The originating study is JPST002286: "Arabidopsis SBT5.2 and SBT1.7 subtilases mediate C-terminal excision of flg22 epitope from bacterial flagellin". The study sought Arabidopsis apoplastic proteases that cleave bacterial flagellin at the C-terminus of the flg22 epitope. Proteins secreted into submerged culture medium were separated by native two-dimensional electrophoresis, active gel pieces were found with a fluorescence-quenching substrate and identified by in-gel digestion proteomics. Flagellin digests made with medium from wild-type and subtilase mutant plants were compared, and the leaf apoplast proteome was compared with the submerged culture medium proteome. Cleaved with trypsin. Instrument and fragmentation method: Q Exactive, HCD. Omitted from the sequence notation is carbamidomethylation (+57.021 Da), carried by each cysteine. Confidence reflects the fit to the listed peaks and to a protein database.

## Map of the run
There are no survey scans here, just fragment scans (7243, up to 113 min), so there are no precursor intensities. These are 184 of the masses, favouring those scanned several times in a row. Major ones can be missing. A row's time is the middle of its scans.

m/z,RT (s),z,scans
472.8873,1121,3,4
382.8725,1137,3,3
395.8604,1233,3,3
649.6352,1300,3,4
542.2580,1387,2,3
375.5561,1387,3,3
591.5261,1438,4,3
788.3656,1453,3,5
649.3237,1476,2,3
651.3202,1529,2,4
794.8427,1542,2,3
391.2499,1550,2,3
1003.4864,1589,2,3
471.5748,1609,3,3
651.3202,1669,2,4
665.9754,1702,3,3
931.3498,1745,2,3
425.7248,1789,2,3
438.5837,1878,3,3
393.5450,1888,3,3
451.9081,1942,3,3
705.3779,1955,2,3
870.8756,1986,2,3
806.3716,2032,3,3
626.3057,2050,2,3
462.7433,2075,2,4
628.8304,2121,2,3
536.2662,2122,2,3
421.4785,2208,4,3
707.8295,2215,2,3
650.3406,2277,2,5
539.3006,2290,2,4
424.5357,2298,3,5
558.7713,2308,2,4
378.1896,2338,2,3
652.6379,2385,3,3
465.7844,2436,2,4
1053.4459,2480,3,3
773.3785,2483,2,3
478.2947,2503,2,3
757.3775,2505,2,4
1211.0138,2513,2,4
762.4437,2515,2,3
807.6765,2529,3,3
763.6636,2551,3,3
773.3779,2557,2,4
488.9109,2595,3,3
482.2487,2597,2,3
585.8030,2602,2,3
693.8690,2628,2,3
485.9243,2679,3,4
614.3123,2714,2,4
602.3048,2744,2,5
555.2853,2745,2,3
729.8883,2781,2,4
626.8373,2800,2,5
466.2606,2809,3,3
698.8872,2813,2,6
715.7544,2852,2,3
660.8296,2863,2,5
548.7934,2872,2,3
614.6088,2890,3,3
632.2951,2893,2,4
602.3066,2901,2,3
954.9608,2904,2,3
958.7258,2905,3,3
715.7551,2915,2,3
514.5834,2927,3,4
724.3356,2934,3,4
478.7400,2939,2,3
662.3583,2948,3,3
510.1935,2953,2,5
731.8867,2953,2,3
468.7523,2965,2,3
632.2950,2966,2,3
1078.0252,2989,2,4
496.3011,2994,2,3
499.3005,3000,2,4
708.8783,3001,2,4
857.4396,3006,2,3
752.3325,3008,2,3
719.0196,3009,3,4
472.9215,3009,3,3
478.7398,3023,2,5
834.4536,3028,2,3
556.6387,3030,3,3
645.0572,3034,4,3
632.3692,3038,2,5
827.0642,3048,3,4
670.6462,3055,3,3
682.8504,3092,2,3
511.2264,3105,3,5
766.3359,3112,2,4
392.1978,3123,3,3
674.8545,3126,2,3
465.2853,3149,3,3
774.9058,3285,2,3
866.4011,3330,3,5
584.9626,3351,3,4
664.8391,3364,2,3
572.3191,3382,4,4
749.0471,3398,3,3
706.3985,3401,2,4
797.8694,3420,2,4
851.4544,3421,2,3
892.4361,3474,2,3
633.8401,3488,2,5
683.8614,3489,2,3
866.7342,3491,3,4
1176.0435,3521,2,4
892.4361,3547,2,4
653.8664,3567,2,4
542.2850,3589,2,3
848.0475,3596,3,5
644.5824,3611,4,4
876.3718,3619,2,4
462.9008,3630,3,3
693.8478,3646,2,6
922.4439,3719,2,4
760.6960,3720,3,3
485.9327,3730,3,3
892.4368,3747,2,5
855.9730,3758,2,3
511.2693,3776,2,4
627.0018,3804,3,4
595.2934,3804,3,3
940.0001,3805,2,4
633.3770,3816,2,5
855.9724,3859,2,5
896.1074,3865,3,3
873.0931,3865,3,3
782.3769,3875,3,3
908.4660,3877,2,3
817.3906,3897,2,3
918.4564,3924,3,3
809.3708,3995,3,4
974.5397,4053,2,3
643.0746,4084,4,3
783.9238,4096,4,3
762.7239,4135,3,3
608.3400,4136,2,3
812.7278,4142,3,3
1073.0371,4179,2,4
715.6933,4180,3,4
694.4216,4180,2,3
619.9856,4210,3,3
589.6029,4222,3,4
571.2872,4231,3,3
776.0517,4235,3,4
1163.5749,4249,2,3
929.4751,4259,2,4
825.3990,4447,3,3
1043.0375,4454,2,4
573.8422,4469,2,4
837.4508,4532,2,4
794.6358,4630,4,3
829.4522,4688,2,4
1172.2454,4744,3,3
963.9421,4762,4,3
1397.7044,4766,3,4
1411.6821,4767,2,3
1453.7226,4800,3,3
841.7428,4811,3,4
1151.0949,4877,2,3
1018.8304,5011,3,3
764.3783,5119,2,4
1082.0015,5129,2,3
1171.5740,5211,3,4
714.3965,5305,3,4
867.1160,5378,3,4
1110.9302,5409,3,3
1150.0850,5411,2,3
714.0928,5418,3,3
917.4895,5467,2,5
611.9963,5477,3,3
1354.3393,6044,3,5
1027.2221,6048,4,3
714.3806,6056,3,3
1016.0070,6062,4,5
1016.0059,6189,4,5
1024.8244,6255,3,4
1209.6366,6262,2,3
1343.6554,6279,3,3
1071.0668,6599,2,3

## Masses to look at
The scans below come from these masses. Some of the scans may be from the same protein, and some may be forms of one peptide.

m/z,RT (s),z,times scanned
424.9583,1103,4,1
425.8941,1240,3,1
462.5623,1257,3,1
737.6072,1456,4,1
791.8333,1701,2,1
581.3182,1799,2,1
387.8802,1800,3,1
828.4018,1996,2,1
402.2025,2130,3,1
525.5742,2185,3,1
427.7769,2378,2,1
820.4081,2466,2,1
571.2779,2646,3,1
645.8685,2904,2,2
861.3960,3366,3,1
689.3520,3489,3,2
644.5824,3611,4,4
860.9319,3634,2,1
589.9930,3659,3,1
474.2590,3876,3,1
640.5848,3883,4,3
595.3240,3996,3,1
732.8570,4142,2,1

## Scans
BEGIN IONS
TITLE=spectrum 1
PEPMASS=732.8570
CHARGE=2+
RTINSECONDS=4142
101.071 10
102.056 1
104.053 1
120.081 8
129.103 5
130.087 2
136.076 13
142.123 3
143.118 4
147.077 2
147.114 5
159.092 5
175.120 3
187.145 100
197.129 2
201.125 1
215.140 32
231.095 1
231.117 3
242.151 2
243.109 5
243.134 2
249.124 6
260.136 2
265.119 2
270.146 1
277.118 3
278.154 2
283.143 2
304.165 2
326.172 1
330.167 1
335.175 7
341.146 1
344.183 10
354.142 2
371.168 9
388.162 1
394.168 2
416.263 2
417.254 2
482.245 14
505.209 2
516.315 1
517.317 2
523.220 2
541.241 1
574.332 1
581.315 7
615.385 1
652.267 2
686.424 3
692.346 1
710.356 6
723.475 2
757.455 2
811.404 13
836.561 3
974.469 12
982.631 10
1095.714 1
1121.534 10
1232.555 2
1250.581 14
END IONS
What each peak is:
- 147.114: y1 +K
- 278.154: y2 +M
- 335.175: y3 +G
- 482.245: y4 +F
- 581.315: y5 +V
- 710.356: y6 +E
- 811.404: y7 +T
- 974.469: y8 +Y
- 1121.534: y9 +F
- 1250.581: y10 +E
- 215.140: b2 +TI
- 344.183: b3 +E
- 129.103: y1-H2O
- 130.087: y1-NH3
- 692.346: y6-H2O
- 197.129: b2-H2O
- 326.172: b3-H2O
- 187.145: a2
- 243.134: int(IE)
- 249.124: int(EF-CO)
- 265.119: int(YT)
- 277.118: int(EF)
- 304.165: int(VFG)
- 330.167: int(TEV)
- 102.056: imm(E)
- 104.053: imm(M)
- 120.081: imm(F)
- 136.076: imm(Y)
Candidate sequences:
- TIEFYTEVFGMK (near certain)

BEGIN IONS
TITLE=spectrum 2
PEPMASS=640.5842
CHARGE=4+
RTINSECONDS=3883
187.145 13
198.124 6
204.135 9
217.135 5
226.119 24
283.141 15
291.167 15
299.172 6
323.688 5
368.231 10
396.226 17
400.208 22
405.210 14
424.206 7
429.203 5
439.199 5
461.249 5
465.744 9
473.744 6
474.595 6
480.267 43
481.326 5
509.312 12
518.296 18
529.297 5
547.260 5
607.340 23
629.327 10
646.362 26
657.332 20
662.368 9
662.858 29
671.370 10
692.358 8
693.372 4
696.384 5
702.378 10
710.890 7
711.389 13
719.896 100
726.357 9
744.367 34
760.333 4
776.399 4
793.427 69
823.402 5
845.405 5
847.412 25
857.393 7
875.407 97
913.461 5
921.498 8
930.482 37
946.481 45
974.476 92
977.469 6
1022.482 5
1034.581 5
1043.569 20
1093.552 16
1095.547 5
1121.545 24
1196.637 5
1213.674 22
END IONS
What each peak is:
- 204.135: y2 +GK
- 291.167: y3 +S
- 405.210: y4 +N
- 518.296: y5 +L
- 793.427: y7 +FQ
- 930.482: y8 +H
- 465.744: y8(2+)
- 1043.569: y9 +L
- 1213.674: y11 +GL
- 607.340: y11(2+)
- 671.370: y12(2+) +Q
- 719.896: y13(2+) +P
- 480.267: y13(3+)
- 692.358: y19(3+)
- 657.332: b6
- 744.367: b7 +S
- 875.407: b8 +M
- 974.476: b9 +V
- 1121.545: b10 +F
- 629.327: y6-NH3
- 776.399: y7-NH3
- 913.461: y8-NH3
- 1196.637: y11-NH3
- 662.368: y12-H2O(2+)
- 662.858: y12-NH3(2+)
- 710.890: y13-H2O(2+)
- 711.389: y13-NH3(2+)
- 726.357: b7-H2O
- 857.393: b8-H2O
- 429.203: b8-H2O(2+)
- 187.145: a2
- 847.412: a8
- 946.481: a9
- 1093.552: a10
- 198.124: int(PQ-CO)
- 226.119: int(PQ)
- 283.141: int(PQG)
- 299.172: int(QGL)
- 396.226: int(PQGL)
- 509.312: int(PQGLL)
Candidate sequences:
- TLNRGDSMVFPQGLLHFQLNSGK (near certain)

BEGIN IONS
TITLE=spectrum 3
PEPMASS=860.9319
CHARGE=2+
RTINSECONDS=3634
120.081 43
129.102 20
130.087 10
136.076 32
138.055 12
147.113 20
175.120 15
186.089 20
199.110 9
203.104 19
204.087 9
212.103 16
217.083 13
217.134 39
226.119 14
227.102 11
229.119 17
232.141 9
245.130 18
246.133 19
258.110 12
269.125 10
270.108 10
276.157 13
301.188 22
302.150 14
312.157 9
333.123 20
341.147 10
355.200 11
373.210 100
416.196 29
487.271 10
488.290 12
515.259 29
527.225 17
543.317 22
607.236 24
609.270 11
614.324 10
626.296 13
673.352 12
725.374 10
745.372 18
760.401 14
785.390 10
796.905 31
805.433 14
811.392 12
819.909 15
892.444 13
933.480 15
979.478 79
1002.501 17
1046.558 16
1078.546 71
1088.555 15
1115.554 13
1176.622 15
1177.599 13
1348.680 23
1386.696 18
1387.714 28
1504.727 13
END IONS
What each peak is:
- 147.113: y1 +K
- 276.157: y2 +E
- 373.210: y3 +P
- 543.317: y5 +GL
- 745.372: y7 +SD
- 892.444: y8 +F
- 979.478: y9 +S
- 1078.546: y10 +V
- 796.905: y15(2+)
- 226.119: b3 +GAP
- 129.102: y1-H2O
- 130.087: y1-NH3
- 355.200: y3-H2O
- 527.225: b6-NH3
- 626.296: b7-NH3
- 199.110: int(PE-CO)
- 217.134: int(PF-CO)
- 227.102: int(PE)
- 245.130: int(PF)
- 302.150: int(PFG)
- 416.196: int(PFGN)
- 120.081: imm(F)
Candidate sequences:
- GAPFGNVVSFSDGLPEK (near certain)

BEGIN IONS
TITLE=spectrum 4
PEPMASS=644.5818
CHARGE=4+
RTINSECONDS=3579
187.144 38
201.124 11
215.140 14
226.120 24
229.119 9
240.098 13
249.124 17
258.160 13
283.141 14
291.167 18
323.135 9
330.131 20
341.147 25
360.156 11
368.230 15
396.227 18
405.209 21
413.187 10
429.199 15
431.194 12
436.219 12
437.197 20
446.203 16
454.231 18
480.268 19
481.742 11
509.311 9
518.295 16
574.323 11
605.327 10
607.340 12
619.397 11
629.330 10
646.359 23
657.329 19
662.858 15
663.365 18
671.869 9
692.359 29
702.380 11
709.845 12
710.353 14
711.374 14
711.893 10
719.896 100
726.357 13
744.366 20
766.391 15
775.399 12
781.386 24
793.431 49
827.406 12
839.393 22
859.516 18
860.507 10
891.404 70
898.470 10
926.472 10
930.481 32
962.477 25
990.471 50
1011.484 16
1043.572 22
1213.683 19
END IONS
Relative to scan 2, the neutral mass is about 15.99 Da heavier. Recurring here: scan 2's y5, y7, y8, y9, y11, y11(2+), y13(2+) and y13(3+). Shifted by that mass: scan 2's b8 to 891.404, b9 to 990.471.
What each peak is:
- 291.167: y3 +SGK
- 405.209: y4 +N
- 518.295: y5 +L
- 646.359: y6 +Q
- 793.431: y7 +F
- 930.481: y8 +H
- 1043.572: y9 +L
- 1213.683: y11 +GL
- 607.340: y11(2+)
- 719.896: y13(2+) +PQ
- 480.268: y13(3+)
- 215.140: b2 +TL
- 657.329: b6
- 744.366: b7 +S
- 891.404: b8 +M(+15.99)
- 446.203: b8(2+)
- 990.471: b9 +V
- 629.330: y6-NH3
- 662.858: y12-NH3(2+)
- 711.374: y13-NH3(2+)
- 726.357: b7-H2O
- 827.406: b8-CH4SO
- 437.197: b8-H2O(2+)
- 926.472: b9-CH4SO
- 187.144: a2
- 962.477: a9
- 226.120: int(PQ)
- 283.141: int(PQG)
- 396.227: int(PQGL)
- 509.311: int(PQGLL)
- 663.365: y12-NH3(2+) M+1
Candidate sequences:
- TLNRGDSM(+15.99)VFPQGLLHFQLNSGK (near certain)

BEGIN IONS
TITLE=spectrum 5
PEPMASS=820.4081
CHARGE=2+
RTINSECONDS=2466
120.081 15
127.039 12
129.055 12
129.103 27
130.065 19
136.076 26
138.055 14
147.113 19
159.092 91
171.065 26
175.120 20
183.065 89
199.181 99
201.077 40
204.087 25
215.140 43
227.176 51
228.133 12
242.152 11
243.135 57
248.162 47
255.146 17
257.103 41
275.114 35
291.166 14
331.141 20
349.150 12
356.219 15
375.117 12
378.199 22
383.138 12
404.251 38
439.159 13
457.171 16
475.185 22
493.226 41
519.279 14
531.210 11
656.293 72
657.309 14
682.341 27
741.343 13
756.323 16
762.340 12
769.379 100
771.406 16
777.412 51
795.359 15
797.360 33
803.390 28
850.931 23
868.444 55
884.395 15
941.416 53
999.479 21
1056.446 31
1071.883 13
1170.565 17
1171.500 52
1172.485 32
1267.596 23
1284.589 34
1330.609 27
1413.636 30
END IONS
What each peak is:
- 147.113: y1 +K
- 291.166: y3 +SG
- 378.199: y4 +S
- 493.226: y5 +D
- 656.293: y6 +Y
- 769.379: y7 +I
- 868.444: y8 +V
- 999.479: y9 +M
- 1170.565: y11 +GN
- 1284.589: y12 +N
- 1413.636: y13 +E
- 227.176: b2 +IL
- 356.219: b3 +E
- 129.103: y1-H2O
- 199.181: a2
- 136.076: imm(Y)
Candidate sequences:
- ILENGNMVIYDSSGK (very likely)
Another precursor seems to contribute: LEAQGNSTGGTSWDDGSDYDGVTK/3 at m/z 820.69, with b2 243.135, y2 248.162, y4 404.251, y5 519.279, y6 682.341, y10 1056.446

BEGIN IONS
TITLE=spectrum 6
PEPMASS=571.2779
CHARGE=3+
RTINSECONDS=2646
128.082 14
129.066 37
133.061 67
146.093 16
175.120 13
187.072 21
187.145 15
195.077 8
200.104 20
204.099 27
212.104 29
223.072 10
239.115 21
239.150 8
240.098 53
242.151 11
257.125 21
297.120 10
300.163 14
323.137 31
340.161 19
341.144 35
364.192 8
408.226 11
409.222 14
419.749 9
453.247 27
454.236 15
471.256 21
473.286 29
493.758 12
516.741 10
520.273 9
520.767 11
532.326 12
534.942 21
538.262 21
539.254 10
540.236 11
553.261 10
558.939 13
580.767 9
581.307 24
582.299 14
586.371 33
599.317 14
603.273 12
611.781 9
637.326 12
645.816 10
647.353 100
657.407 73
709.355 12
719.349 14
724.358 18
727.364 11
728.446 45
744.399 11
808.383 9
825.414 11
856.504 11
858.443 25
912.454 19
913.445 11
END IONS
What each peak is: none
Candidate sequences: none found
Some peaks fit a peptide that may have been co-isolated: VRLYDPNQAALNALR/3 at m/z 571.98, with y1 175.120, y4 473.286, b4 532.326, y5 586.371, b5 647.353, y6 657.407, y7 728.446, b6 744.399, y8 856.504, b7 858.443

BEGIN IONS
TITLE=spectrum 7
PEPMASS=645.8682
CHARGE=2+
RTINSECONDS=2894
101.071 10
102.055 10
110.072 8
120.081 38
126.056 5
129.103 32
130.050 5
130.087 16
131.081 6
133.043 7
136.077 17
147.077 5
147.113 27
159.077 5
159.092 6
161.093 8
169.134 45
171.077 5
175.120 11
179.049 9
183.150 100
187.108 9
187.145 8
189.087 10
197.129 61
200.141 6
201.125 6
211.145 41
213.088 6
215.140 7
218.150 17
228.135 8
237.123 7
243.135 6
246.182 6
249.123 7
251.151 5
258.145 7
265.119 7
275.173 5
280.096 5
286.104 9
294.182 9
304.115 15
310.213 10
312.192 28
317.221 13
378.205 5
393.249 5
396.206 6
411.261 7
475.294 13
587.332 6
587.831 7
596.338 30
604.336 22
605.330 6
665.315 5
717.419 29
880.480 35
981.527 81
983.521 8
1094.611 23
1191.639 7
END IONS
What each peak is: none
Candidate sequences: unassigned

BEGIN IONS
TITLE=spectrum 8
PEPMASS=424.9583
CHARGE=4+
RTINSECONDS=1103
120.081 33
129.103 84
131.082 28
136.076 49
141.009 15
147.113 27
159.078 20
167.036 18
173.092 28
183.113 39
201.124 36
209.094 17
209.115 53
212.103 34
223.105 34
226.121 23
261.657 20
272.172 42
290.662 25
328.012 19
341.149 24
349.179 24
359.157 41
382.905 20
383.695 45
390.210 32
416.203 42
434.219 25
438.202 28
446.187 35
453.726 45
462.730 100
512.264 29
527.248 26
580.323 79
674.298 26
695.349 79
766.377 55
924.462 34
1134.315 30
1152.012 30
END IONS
What each peak is:
- 147.113: y1 +K
- 580.323: y4 +YNR
- 290.662: y4(2+)
- 695.349: y5 +D
- 766.377: y6 +A
- 383.695: y6(2+)
- 434.219: y7(2+) +T
- 924.462: y8 +G
- 462.730: y8(2+)
- 512.264: y9(2+) +V
- 359.157: b3 +DKD
- 446.187: b4 +S
- 674.298: b6 +VE
- 129.103: y1-H2O
- 453.726: y8-H2O(2+)
- 226.121: b2-H2O
- 341.149: b3-H2O
- 527.248: b5-H2O
- 131.082: int(GT-CO)
- 159.078: int(GT)
- 173.092: int(TA)
- 136.076: imm(Y)
Candidate sequences:
- DKDSVEVGTADYNRK (near certain)

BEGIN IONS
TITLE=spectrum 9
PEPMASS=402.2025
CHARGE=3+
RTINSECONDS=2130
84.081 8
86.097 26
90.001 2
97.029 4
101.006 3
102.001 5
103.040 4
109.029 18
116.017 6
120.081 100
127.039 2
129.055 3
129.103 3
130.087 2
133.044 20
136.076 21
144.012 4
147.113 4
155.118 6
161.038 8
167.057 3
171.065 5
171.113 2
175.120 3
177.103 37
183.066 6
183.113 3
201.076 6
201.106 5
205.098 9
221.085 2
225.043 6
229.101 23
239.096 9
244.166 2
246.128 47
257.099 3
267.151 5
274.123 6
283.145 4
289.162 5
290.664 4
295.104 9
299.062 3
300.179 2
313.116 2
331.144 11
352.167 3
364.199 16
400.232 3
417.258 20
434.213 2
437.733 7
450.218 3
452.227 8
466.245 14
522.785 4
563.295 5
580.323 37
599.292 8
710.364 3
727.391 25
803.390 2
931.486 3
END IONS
What each peak is:
- 147.113: y1 +K
- 417.258: y3 +NR
- 580.323: y4 +Y
- 290.664: y4(2+)
- 727.391: y5 +F
- 364.199: y5(2+)
- 437.733: y6(2+) +F
- 931.486: y7 +G
- 466.245: y7(2+)
- 522.785: y8(2+) +L
- 274.123: b2 +CL
- 331.144: b3 +G
- 129.103: y1-H2O
- 130.087: y1-NH3
- 400.232: y3-NH3
- 563.295: y4-NH3
- 710.364: y5-NH3
- 133.044: a1
- 246.128: a2
- 171.113: int(LG)
- 177.103: int(GF-CO)
- 205.098: int(GF)
- 352.167: int(GFF)
- 434.213: int(YNR)
- 84.081: imm(K-NH3)
- 86.097: imm(L/I)
- 120.081: imm(F)
- 136.076: imm(Y)
Candidate sequences:
- CLGFFYNRK (near certain)

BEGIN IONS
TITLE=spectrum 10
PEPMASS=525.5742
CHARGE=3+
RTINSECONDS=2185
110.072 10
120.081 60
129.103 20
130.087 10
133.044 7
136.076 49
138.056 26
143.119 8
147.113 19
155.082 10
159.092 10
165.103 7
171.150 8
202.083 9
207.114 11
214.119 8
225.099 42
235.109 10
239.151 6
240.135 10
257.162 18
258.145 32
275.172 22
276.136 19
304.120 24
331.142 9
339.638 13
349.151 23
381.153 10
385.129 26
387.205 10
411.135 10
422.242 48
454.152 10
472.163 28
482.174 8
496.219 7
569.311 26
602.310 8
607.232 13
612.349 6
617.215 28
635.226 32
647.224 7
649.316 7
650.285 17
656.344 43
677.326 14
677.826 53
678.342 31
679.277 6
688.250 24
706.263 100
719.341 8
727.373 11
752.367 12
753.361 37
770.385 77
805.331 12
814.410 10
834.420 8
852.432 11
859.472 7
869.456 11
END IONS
What each peak is:
- 147.113: y1 +K
- 275.172: y2 +Q
- 422.242: y3 +F
- 569.311: y4 +F
- 656.344: y5 +S
- 770.385: y6 +N
- 869.456: y7 +V
- 225.099: b2 +SH
- 385.129: b3 +C
- 472.163: b4 +S
- 635.226: b5 +Y
- 706.263: b6 +A
- 805.331: b7 +V
- 129.103: y1-H2O
- 130.087: y1-NH3
- 257.162: y2-H2O
- 258.145: y2-NH3
- 753.361: y6-NH3
- 852.432: y7-NH3
- 454.152: b4-H2O
- 617.215: b5-H2O
- 688.250: b6-H2O
- 607.232: a5
- 202.083: int(NS)
- 207.114: int(YA-CO)
- 214.119: int(VN)
- 235.109: int(YA)
- 276.136: int(FQ)
- 331.142: int(NSF-H2O)
- 349.151: int(NSF)
- 411.135: int(CSY)
- 482.174: int(CSYA)
- 496.219: int(NSFF)
- 110.072: imm(H)
- 120.081: imm(F)
- 133.044: imm(C(cam))
- 136.076: imm(Y)
Candidate sequences:
- SHCSYAVNSFFQK (near certain)

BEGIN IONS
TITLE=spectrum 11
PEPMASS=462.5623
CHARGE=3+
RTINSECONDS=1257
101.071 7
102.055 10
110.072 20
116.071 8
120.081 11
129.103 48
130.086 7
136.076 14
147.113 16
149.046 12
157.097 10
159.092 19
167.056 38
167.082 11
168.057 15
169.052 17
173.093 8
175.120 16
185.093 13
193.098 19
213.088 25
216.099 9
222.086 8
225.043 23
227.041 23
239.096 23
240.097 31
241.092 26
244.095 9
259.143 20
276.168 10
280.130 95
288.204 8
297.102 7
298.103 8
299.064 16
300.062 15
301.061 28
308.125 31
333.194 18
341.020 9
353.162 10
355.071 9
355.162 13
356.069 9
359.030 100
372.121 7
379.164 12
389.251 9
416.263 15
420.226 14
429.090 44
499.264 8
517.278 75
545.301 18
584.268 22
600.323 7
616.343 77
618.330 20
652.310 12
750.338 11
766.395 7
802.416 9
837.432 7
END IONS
What each peak is:
- 147.113: y1 +K
- 333.194: y2 +W
- 420.226: y3 +S
- 517.278: y4 +P
- 259.143: y4(2+)
- 618.330: y5 +T
- 802.416: y7 +PS
- 244.095: b2 +NE
- 584.268: b5 +KPD
- 129.103: y1-H2O
- 130.086: y1-NH3
- 499.264: y4-H2O
- 600.323: y5-H2O
- 355.162: b3-NH3
- 750.338: b7-H2O
- 216.099: a2
- 102.055: imm(E)
- 159.092: imm(W)
Candidate sequences:
- NEKPDPSTPSWK (near certain)

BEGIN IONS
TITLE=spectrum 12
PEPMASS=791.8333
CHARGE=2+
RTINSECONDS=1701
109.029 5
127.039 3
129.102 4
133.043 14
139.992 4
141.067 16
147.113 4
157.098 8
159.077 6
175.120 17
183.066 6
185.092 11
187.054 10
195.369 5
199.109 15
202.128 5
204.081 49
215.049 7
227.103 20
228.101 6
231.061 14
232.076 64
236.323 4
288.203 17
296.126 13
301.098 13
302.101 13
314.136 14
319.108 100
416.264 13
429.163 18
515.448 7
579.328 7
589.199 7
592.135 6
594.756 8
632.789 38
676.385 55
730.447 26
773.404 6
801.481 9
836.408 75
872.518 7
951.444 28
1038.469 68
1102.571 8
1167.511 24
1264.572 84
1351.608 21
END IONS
What each peak is:
- 175.120: y1 +R
- 288.203: y2 +I
- 416.264: y3 +Q
- 579.328: y4 +Y
- 676.385: y5 +P
- 836.408: y6 +C
- 951.444: y7 +D
- 1038.469: y8 +S
- 1167.511: y9 +E
- 1264.572: y10 +P
- 632.789: y10(2+)
- 1351.608: y11 +S
- 232.076: b2 +CA
- 319.108: b3 +S
- 301.098: b3-H2O
- 133.043: a1
- 204.081: a2
- 141.067: int(AS-H2O)
- 157.098: int(SP-CO)
- 159.077: int(AS)
- 185.092: int(SP)
- 199.109: int(PE-CO)
- 227.103: int(PE)
- 296.126: int(SPE-H2O)
- 314.136: int(SPE)
- 429.163: int(PESD)
- 589.199: int(PESDC)
Candidate sequences:
- CASPESDCPYQIR (near certain)

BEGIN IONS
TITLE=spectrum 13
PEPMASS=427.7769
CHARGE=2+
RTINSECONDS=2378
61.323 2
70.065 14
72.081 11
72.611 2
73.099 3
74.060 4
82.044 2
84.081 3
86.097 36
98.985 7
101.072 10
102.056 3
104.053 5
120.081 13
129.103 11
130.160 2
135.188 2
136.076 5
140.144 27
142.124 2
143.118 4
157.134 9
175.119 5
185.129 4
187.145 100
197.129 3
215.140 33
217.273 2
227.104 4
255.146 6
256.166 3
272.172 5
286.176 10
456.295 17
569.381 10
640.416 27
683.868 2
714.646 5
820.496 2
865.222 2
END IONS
What each peak is:
- 175.119: y1 +R
- 272.172: y2 +P
- 456.295: y4 +AL
- 569.381: y5 +L
- 640.416: y6 +A
- 215.140: b2 +TL
- 286.176: b3 +A
- 255.146: y2-NH3
- 197.129: b2-H2O
- 74.060: a1
- 187.145: a2
- 157.134: int(LA-CO)
- 185.129: int(LA)
- 256.166: int(ALA)
- 70.065: imm(P)
- 86.097: imm(L/I)
Candidate sequences:
- TLALALPR (near certain)

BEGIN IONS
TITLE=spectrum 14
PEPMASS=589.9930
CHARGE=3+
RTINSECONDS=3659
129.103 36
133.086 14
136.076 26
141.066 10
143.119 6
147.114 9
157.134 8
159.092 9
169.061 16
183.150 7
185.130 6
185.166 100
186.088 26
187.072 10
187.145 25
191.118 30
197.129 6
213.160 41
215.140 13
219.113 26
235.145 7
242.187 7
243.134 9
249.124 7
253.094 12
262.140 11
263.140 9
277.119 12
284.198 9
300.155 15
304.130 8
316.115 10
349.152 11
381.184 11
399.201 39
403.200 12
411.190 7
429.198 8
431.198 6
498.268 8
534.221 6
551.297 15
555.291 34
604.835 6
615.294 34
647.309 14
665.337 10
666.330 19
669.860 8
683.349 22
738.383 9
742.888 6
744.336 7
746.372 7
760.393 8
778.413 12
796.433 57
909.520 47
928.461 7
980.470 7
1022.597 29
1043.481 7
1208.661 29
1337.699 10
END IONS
What each peak is:
- 147.114: y1 +K
- 262.140: y2 +D
- 399.201: y3 +H
- 498.268: y4 +V
- 555.291: y5 +G
- 683.349: y6 +Q
- 796.433: y7 +L
- 909.520: y8 +L
- 1022.597: y9 +L
- 1208.661: y11 +GE
- 604.835: y11(2+)
- 1337.699: y12 +E
- 742.888: y13(2+) +F
- 778.413: y14(2+) +A
- 213.160: b2 +IV
- 284.198: b3 +A
- 746.372: b7
- 129.103: y1-H2O
- 381.184: y3-H2O
- 665.337: y6-H2O
- 666.330: y6-NH3
- 185.166: a2
- 169.061: int(EG-H2O)
- 186.088: int(QG)
- 187.072: int(EG)
- 191.118: int(AF-CO)
- 215.140: int(EL-CO)
- 219.113: int(AF)
- 243.134: int(EL)
- 249.124: int(FE-CO)
- 253.094: int(HD)
- 277.119: int(FE)
- 300.155: int(GEL)
- 316.115: int(EGE)
- 429.198: int(EGEL)
Candidate sequences:
- IVAFEGELLLQGVHDK (near certain)

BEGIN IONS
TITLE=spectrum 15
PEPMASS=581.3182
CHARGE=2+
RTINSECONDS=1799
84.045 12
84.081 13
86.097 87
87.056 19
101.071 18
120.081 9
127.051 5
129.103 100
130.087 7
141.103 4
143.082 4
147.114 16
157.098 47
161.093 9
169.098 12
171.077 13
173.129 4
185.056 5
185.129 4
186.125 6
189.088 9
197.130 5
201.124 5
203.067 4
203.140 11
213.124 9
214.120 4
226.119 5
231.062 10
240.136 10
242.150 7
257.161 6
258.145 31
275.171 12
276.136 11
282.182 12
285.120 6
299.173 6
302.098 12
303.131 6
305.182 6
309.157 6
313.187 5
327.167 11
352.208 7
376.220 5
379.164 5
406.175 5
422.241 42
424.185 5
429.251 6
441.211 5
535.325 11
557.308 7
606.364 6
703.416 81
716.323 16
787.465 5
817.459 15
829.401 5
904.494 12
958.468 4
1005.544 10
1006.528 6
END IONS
What each peak is:
- 147.114: y1 +K
- 275.171: y2 +Q
- 422.241: y3 +F
- 535.325: y4 +I
- 606.364: y5 +A
- 703.416: y6 +P
- 352.208: y6(2+)
- 817.459: y7 +N
- 904.494: y8 +S
- 1005.544: y9 +T
- 157.098: b2 +GV
- 258.145: b3 +T
- 130.087: y1-NH3
- 257.161: y2-H2O
- 240.136: b3-H2O
- 327.167: b4-H2O
- 441.211: b5-H2O
- 129.103: a2
- 141.103: int(PA-CO)
- 161.093: int(TS-CO)
- 169.098: int(PA)
- 171.077: int(TS-H2O)
- 173.129: int(VT-CO)
- 185.129: int(AI)
- 189.088: int(TS)
- 201.124: int(VT)
- 276.136: int(FQ)
- 282.182: int(PAI)
- 285.120: int(TSN-H2O)
- 303.131: int(TSN)
- 429.251: int(PAIF)
- 557.308: int(PAIFQ)
- 84.045: imm(Q-NH3)
- 84.081: imm(K-NH3)
- 86.097: imm(L/I)
- 87.056: imm(N)
- 101.071: imm(Q)
- 120.081: imm(F)
Candidate sequences:
- GVTSNPAIFQK (near certain)

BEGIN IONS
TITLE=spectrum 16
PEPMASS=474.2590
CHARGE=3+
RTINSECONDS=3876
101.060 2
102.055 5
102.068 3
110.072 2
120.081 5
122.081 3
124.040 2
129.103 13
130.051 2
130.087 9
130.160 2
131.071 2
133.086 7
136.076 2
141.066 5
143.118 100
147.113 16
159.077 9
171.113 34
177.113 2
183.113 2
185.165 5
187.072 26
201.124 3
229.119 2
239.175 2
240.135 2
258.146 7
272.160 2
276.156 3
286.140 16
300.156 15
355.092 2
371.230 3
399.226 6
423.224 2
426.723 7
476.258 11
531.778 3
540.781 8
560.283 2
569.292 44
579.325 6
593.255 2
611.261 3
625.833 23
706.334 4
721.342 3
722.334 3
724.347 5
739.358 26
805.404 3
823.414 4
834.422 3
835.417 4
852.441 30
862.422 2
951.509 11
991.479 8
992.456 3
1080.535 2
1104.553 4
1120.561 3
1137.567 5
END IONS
What each peak is:
- 147.113: y1 +K
- 276.156: y2 +E
- 423.224: y3 +F
- 579.325: y4 +R
- 739.358: y5 +C
- 852.441: y6 +I
- 426.723: y6(2+)
- 951.509: y7 +V
- 476.258: y7(2+)
- 540.781: y8(2+) +E
- 1137.567: y9 +G
- 569.292: y9(2+)
- 625.833: y10(2+) +I
- 171.113: b2 +GL
- 129.103: y1-H2O
- 130.087: y1-NH3
- 258.146: y2-H2O
- 721.342: y5-H2O
- 722.334: y5-NH3
- 834.422: y6-H2O
- 835.417: y6-NH3
- 531.778: y8-H2O(2+)
- 560.283: y9-H2O(2+)
- 143.118: a2
- 159.077: int(GE-CO)
- 187.072: int(GE)
- 201.124: int(EV-CO)
- 229.119: int(EV)
- 286.140: int(GEV)
- 300.156: int(IGE)
- 399.226: int(IGEV)
- 593.255: int(CRFE)
- 102.055: imm(E)
- 120.081: imm(F)
Candidate sequences:
- GLIGEVICRFEK (near certain)

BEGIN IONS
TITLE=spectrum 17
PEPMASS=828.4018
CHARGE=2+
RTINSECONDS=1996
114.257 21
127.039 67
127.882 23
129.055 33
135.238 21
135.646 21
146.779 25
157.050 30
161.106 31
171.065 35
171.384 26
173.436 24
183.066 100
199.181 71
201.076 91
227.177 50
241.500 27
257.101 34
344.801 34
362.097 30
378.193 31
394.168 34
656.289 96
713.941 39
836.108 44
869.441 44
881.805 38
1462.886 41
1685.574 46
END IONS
Against scan 5, the neutral mass is about 15.99 Da heavier. Recurring here: scan 5's b2, y4 and y6.
What each peak is:
- 378.193: y4
- 656.289: y6 +YD
- 227.177: b2 +IL
- 199.181: a2
Candidate sequences:
- ILENGNM(+15.99)VIYDSSGK (toss-up)

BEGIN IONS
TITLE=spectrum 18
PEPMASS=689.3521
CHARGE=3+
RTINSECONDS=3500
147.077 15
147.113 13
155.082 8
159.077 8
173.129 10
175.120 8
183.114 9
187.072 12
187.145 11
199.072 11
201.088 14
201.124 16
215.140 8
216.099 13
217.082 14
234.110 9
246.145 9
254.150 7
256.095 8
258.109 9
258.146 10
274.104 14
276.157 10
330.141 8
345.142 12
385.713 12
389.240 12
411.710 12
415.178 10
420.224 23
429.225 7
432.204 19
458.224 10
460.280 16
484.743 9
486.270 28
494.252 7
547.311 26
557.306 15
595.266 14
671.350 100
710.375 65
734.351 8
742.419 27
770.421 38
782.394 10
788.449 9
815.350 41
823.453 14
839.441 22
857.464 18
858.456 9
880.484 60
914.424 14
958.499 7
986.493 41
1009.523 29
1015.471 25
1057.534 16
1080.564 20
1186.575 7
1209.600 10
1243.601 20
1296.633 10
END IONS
What each peak is:
- 147.113: y1 +K
- 276.157: y2 +E
- 389.240: y3 +L
- 460.280: y4 +A
- 547.311: y5 +S
- 710.375: y6 +Y
- 823.453: y7 +I
- 880.484: y8 +G
- 1009.523: y9 +E
- 1080.564: y10 +A
- 1209.600: y11 +E
- 1296.633: y12 +S
- 486.270: b4
- 557.306: b5 +A
- 671.350: b6 +N
- 770.421: b7 +V
- 385.713: b7(2+)
- 429.225: b8(2+) +S
- 986.493: b9 +E
- 1057.534: b10 +A
- 1186.575: b11 +E
- 1243.601: b12 +G
- 258.146: y2-H2O
- 782.394: y15-NH3(2+)
- 839.441: b8-H2O
- 420.224: b8-H2O(2+)
- 484.743: b9-H2O(2+)
- 742.419: a7
- 958.499: a9
- 159.077: int(SA)
- 187.072: int(DA)
- 187.145: int(TI-CO)
- 199.072: int(SE-H2O)
- 201.088: int(EA)
- 215.140: int(TI)
- 217.082: int(SE)
- 258.109: int(AEG)
Candidate sequences:
- RTIDANVSEAEGIYSALEK (near certain)

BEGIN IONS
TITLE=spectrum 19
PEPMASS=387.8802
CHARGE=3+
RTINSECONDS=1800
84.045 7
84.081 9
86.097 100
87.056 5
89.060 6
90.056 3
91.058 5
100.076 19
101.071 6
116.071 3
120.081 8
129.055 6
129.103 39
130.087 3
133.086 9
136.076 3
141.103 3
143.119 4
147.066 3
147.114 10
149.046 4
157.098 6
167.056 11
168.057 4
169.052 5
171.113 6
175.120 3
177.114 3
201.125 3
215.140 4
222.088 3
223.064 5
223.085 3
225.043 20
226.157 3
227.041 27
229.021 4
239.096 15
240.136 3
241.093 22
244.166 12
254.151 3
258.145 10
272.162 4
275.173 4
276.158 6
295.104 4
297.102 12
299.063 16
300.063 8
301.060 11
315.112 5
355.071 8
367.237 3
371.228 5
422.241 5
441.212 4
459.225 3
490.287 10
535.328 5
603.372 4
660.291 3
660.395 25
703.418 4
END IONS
The same neutral mass as scan 15, at another charge and at about the same time. Recurring here: that scan's b2, b3, y1, y2, y3, y4 and y6.
What each peak is:
- 147.114: y1 +K
- 275.173: y2 +Q
- 422.241: y3 +F
- 535.328: y4 +I
- 703.418: y6 +PA
- 157.098: b2 +GV
- 258.145: b3 +T
- 459.225: b5 +SN
- 130.087: y1-NH3
- 240.136: b3-H2O
- 441.212: b5-H2O
- 129.103: a2
- 84.045: imm(Q-NH3)
- 84.081: imm(K-NH3)
- 86.097: imm(L/I)
- 87.056: imm(N)
- 101.071: imm(Q)
- 120.081: imm(F)
Candidate sequences:
- GVTSNPAIFQK (near certain)

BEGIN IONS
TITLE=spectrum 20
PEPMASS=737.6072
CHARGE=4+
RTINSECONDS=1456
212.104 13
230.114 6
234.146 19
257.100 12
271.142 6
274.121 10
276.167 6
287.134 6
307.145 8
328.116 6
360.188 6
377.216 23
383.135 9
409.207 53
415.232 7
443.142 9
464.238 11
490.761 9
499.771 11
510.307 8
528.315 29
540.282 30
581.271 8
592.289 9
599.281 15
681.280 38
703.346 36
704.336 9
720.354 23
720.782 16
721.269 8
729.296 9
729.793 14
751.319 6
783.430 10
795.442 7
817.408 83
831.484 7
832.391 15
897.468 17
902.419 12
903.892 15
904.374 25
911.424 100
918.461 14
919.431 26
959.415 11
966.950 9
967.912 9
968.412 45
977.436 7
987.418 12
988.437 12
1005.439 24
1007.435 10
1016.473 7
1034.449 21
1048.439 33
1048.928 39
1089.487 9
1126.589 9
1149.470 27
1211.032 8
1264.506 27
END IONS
What each peak is:
- 234.146: y2 +SK
- 464.238: y4 +TE
- 592.289: y5 +Q
- 720.354: y7 +GA
- 817.408: y8 +P
- 409.207: y8(2+)
- 918.461: y9 +T
- 911.424: y17(2+)
- 287.134: b3 +NAT
- 415.232: b4 +K
- 528.315: b5 +L
- 783.430: b8 +PGT
- 499.771: b10(2+) +NT
- 1126.589: b11 +Q
- 902.419: y17-H2O(2+)
- 510.307: b5-H2O
- 490.761: b10-H2O(2+)
- 599.281: int(PGTNTQ)
Candidate sequences:
- NATKLPGTNTQPMDRTSSETPGAQTESK (very likely)
Another precursor seems to contribute: NPDDDSEYYTTR/2 at m/z 738.30, with b2 212.104, y2 276.167, y3 377.216, y4 540.282, y5 703.346, y6 832.391, y8 1034.449, y9 1149.470, y10 1264.506

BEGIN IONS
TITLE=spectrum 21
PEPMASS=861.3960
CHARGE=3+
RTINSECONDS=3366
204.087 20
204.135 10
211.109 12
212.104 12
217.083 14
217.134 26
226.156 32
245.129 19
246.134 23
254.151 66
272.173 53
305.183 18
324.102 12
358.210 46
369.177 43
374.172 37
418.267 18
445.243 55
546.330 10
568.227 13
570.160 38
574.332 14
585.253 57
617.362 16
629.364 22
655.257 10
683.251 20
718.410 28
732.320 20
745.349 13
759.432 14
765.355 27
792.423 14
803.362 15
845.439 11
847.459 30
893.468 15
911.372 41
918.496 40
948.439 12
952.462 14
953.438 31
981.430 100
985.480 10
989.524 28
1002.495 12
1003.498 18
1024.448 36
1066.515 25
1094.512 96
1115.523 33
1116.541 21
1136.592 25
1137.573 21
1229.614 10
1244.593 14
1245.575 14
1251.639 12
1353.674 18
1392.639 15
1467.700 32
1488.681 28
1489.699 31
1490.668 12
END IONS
What each peak is:
- 358.210: y3 +PNK
- 445.243: y4 +S
- 629.364: y6 +AL
- 792.423: y7 +Y
- 952.462: y8 +C
- 1115.523: y9 +Y
- 1488.681: y12 +PFE
- 765.355: b6
- 981.430: b8 +SE
- 1094.512: b9 +L
- 1467.700: b12 +PFE
- 374.172: b6-H2O(2+)
- 953.438: a8
- 1066.515: a9
Candidate sequences:
- RYQTTDSELPFEYCYALSPNK (very likely)

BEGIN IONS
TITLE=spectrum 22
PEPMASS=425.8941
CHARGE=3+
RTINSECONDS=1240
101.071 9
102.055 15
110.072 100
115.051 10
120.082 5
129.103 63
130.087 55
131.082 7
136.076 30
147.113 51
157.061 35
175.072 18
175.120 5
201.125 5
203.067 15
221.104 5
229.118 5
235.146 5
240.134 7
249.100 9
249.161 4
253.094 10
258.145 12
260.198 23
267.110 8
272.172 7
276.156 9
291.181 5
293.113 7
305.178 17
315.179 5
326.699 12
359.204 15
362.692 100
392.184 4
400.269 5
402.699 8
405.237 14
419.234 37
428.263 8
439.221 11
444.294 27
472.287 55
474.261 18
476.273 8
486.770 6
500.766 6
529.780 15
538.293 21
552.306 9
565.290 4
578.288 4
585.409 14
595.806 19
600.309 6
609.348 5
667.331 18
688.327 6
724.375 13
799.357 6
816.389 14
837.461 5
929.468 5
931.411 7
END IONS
What each peak is:
- 147.113: y1 +K
- 276.156: y2 +E
- 439.221: y3 +Y
- 552.306: y4 +L
- 667.331: y5 +D
- 402.699: y6(2+) +H
- 359.204: b3 +RTT
- 472.287: b4 +L
- 609.348: b5 +H
- 305.178: b5(2+)
- 724.375: b6 +D
- 362.692: b6(2+)
- 837.461: b7 +L
- 419.234: b7(2+)
- 500.766: b8(2+) +Y
- 565.290: b9(2+) +E
- 129.103: y1-H2O
- 130.087: y1-NH3
- 258.145: y2-H2O
- 444.294: a4
- 201.125: int(DL-CO)
- 229.118: int(DL)
- 253.094: int(HD)
- 293.113: int(YE)
- 392.184: int(DLY)
- 102.055: imm(E)
- 110.072: imm(H)
- 136.076: imm(Y)
Candidate sequences:
- RTTLHDLYEK (near certain)

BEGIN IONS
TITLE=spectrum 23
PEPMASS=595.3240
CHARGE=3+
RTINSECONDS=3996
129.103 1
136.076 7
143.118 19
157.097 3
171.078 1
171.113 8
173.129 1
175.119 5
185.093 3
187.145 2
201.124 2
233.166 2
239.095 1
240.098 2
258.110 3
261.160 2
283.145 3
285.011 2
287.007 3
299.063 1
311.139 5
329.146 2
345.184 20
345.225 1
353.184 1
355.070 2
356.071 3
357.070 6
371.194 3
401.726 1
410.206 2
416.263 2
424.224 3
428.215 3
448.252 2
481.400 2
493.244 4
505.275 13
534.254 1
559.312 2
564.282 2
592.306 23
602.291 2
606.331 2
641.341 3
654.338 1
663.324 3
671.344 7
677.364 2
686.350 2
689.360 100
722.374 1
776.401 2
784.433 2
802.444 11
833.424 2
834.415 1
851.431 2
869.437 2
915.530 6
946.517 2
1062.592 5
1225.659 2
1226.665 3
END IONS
What each peak is:
- 175.119: y1 +R
- 448.252: y4 +SVS
- 505.275: y5 +G
- 592.306: y6 +S
- 689.360: y7 +P
- 345.184: y7(2+)
- 802.444: y8 +L
- 401.726: y8(2+)
- 915.530: y9 +L
- 1062.592: y10 +F
- 1225.659: y11 +Y
- 171.113: b2 +AV
- 559.312: b6
- 722.374: b7 +Y
- 869.437: b8 +F
- 671.344: y7-H2O
- 784.433: y8-H2O
- 428.215: b5-H2O
- 851.431: b8-H2O
- 143.118: a2
- 157.097: int(PS-CO)
- 173.129: int(SI-CO)
- 185.093: int(PS)
- 201.124: int(SI)
- 233.166: int(FL-CO)
- 261.160: int(FL)
- 283.145: int(YF-CO)
- 311.139: int(YF)
- 329.146: int(PSGS)
- 424.224: int(IYF)
- 136.076: imm(Y)
- 1226.665: y11 M+1
Candidate sequences:
- AVSTSIYFLLPSGSVSR (near certain)

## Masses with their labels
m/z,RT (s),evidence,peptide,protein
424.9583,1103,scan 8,DKDSVEVGTADYNRK,BGLU22
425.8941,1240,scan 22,RTTLHDLYEK,Transaldolase (A0A654G0W2)
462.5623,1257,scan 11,NEKPDPSTPSWK,BGLU22
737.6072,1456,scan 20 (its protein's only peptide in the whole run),NATKLPGTNTQPMDRTSSETPGAQTESK,MarB protein (Q880A2) (rests on one peptide)
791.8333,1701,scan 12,CASPESDCPYQIR,APF1
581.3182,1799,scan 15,GVTSNPAIFQK,Transaldolase (A0A654G0W2)
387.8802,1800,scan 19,GVTSNPAIFQK,Transaldolase (A0A654G0W2)
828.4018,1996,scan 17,ILENGNM(+15.99)VIYDSSGK (uncertain),"At1g78850, if the peptide is right"
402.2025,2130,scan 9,CLGFFYNRK,At1g78850 (or a close relative)
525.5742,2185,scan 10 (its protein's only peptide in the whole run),SHCSYAVNSFFQK,PDCB3 (rests on one peptide)
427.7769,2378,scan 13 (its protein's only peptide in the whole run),TLALALPR,LTPG16 (rests on one peptide)
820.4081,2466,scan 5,ILENGNMVIYDSSGK,At1g78850
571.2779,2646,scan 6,no label,-
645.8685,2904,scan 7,no label,-
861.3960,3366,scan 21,RYQTTDSELPFEYCYALSPNK,APF1
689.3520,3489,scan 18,RTIDANVSEAEGIYSALEK,Transaldolase (A0A654G0W2)
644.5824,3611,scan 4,TLNRGDSM(+15.99)VFPQGLLHFQLNSGK,GER3
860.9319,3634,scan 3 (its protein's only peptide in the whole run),GAPFGNVVSFSDGLPEK,hypothetical protein (A0A7G2E854) (rests on one peptide)
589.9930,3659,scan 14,IVAFEGELLLQGVHDK,At4g33640
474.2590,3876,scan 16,GLIGEVICRFEK,NDK1
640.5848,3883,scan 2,TLNRGDSMVFPQGLLHFQLNSGK,GER3
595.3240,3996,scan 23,AVSTSIYFLLPSGSVSR,F14D16.29 (Q9LMB4)
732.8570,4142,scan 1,TIEFYTEVFGMK,GLX1

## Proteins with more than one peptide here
- Scans 5 and 9: 2 peptides of EP1-like glycoprotein 3 (At1g78850, Q9ZVA4, Arabidopsis thaliana). These scans cover residues 138-152 and 397-405 of its 441 residues. 1 of the peptides could also come from a close relative. Scan 17 may belong here too.
- Scans 8 and 11: 2 peptides of Beta-glucosidase 22 (BGLU22, Q9C8Y9, Arabidopsis thaliana). These scans cover residues 354-365 and 427-441 of its 524 residues.
- Scans 12 and 21: 2 peptides of Aspartyl protease family protein 1 (APF1, Q8VYV9, Arabidopsis thaliana). These scans cover residues 178-190 and 355-375 of its 513 residues.
- Scans 15, 18, 19 and 22: 3 peptides of Transaldolase (AN1_LOCUS22108, A0A654G0W2, Arabidopsis thaliana). These scans cover residues 74-83, 110-120 and 377-395 of its 438 residues.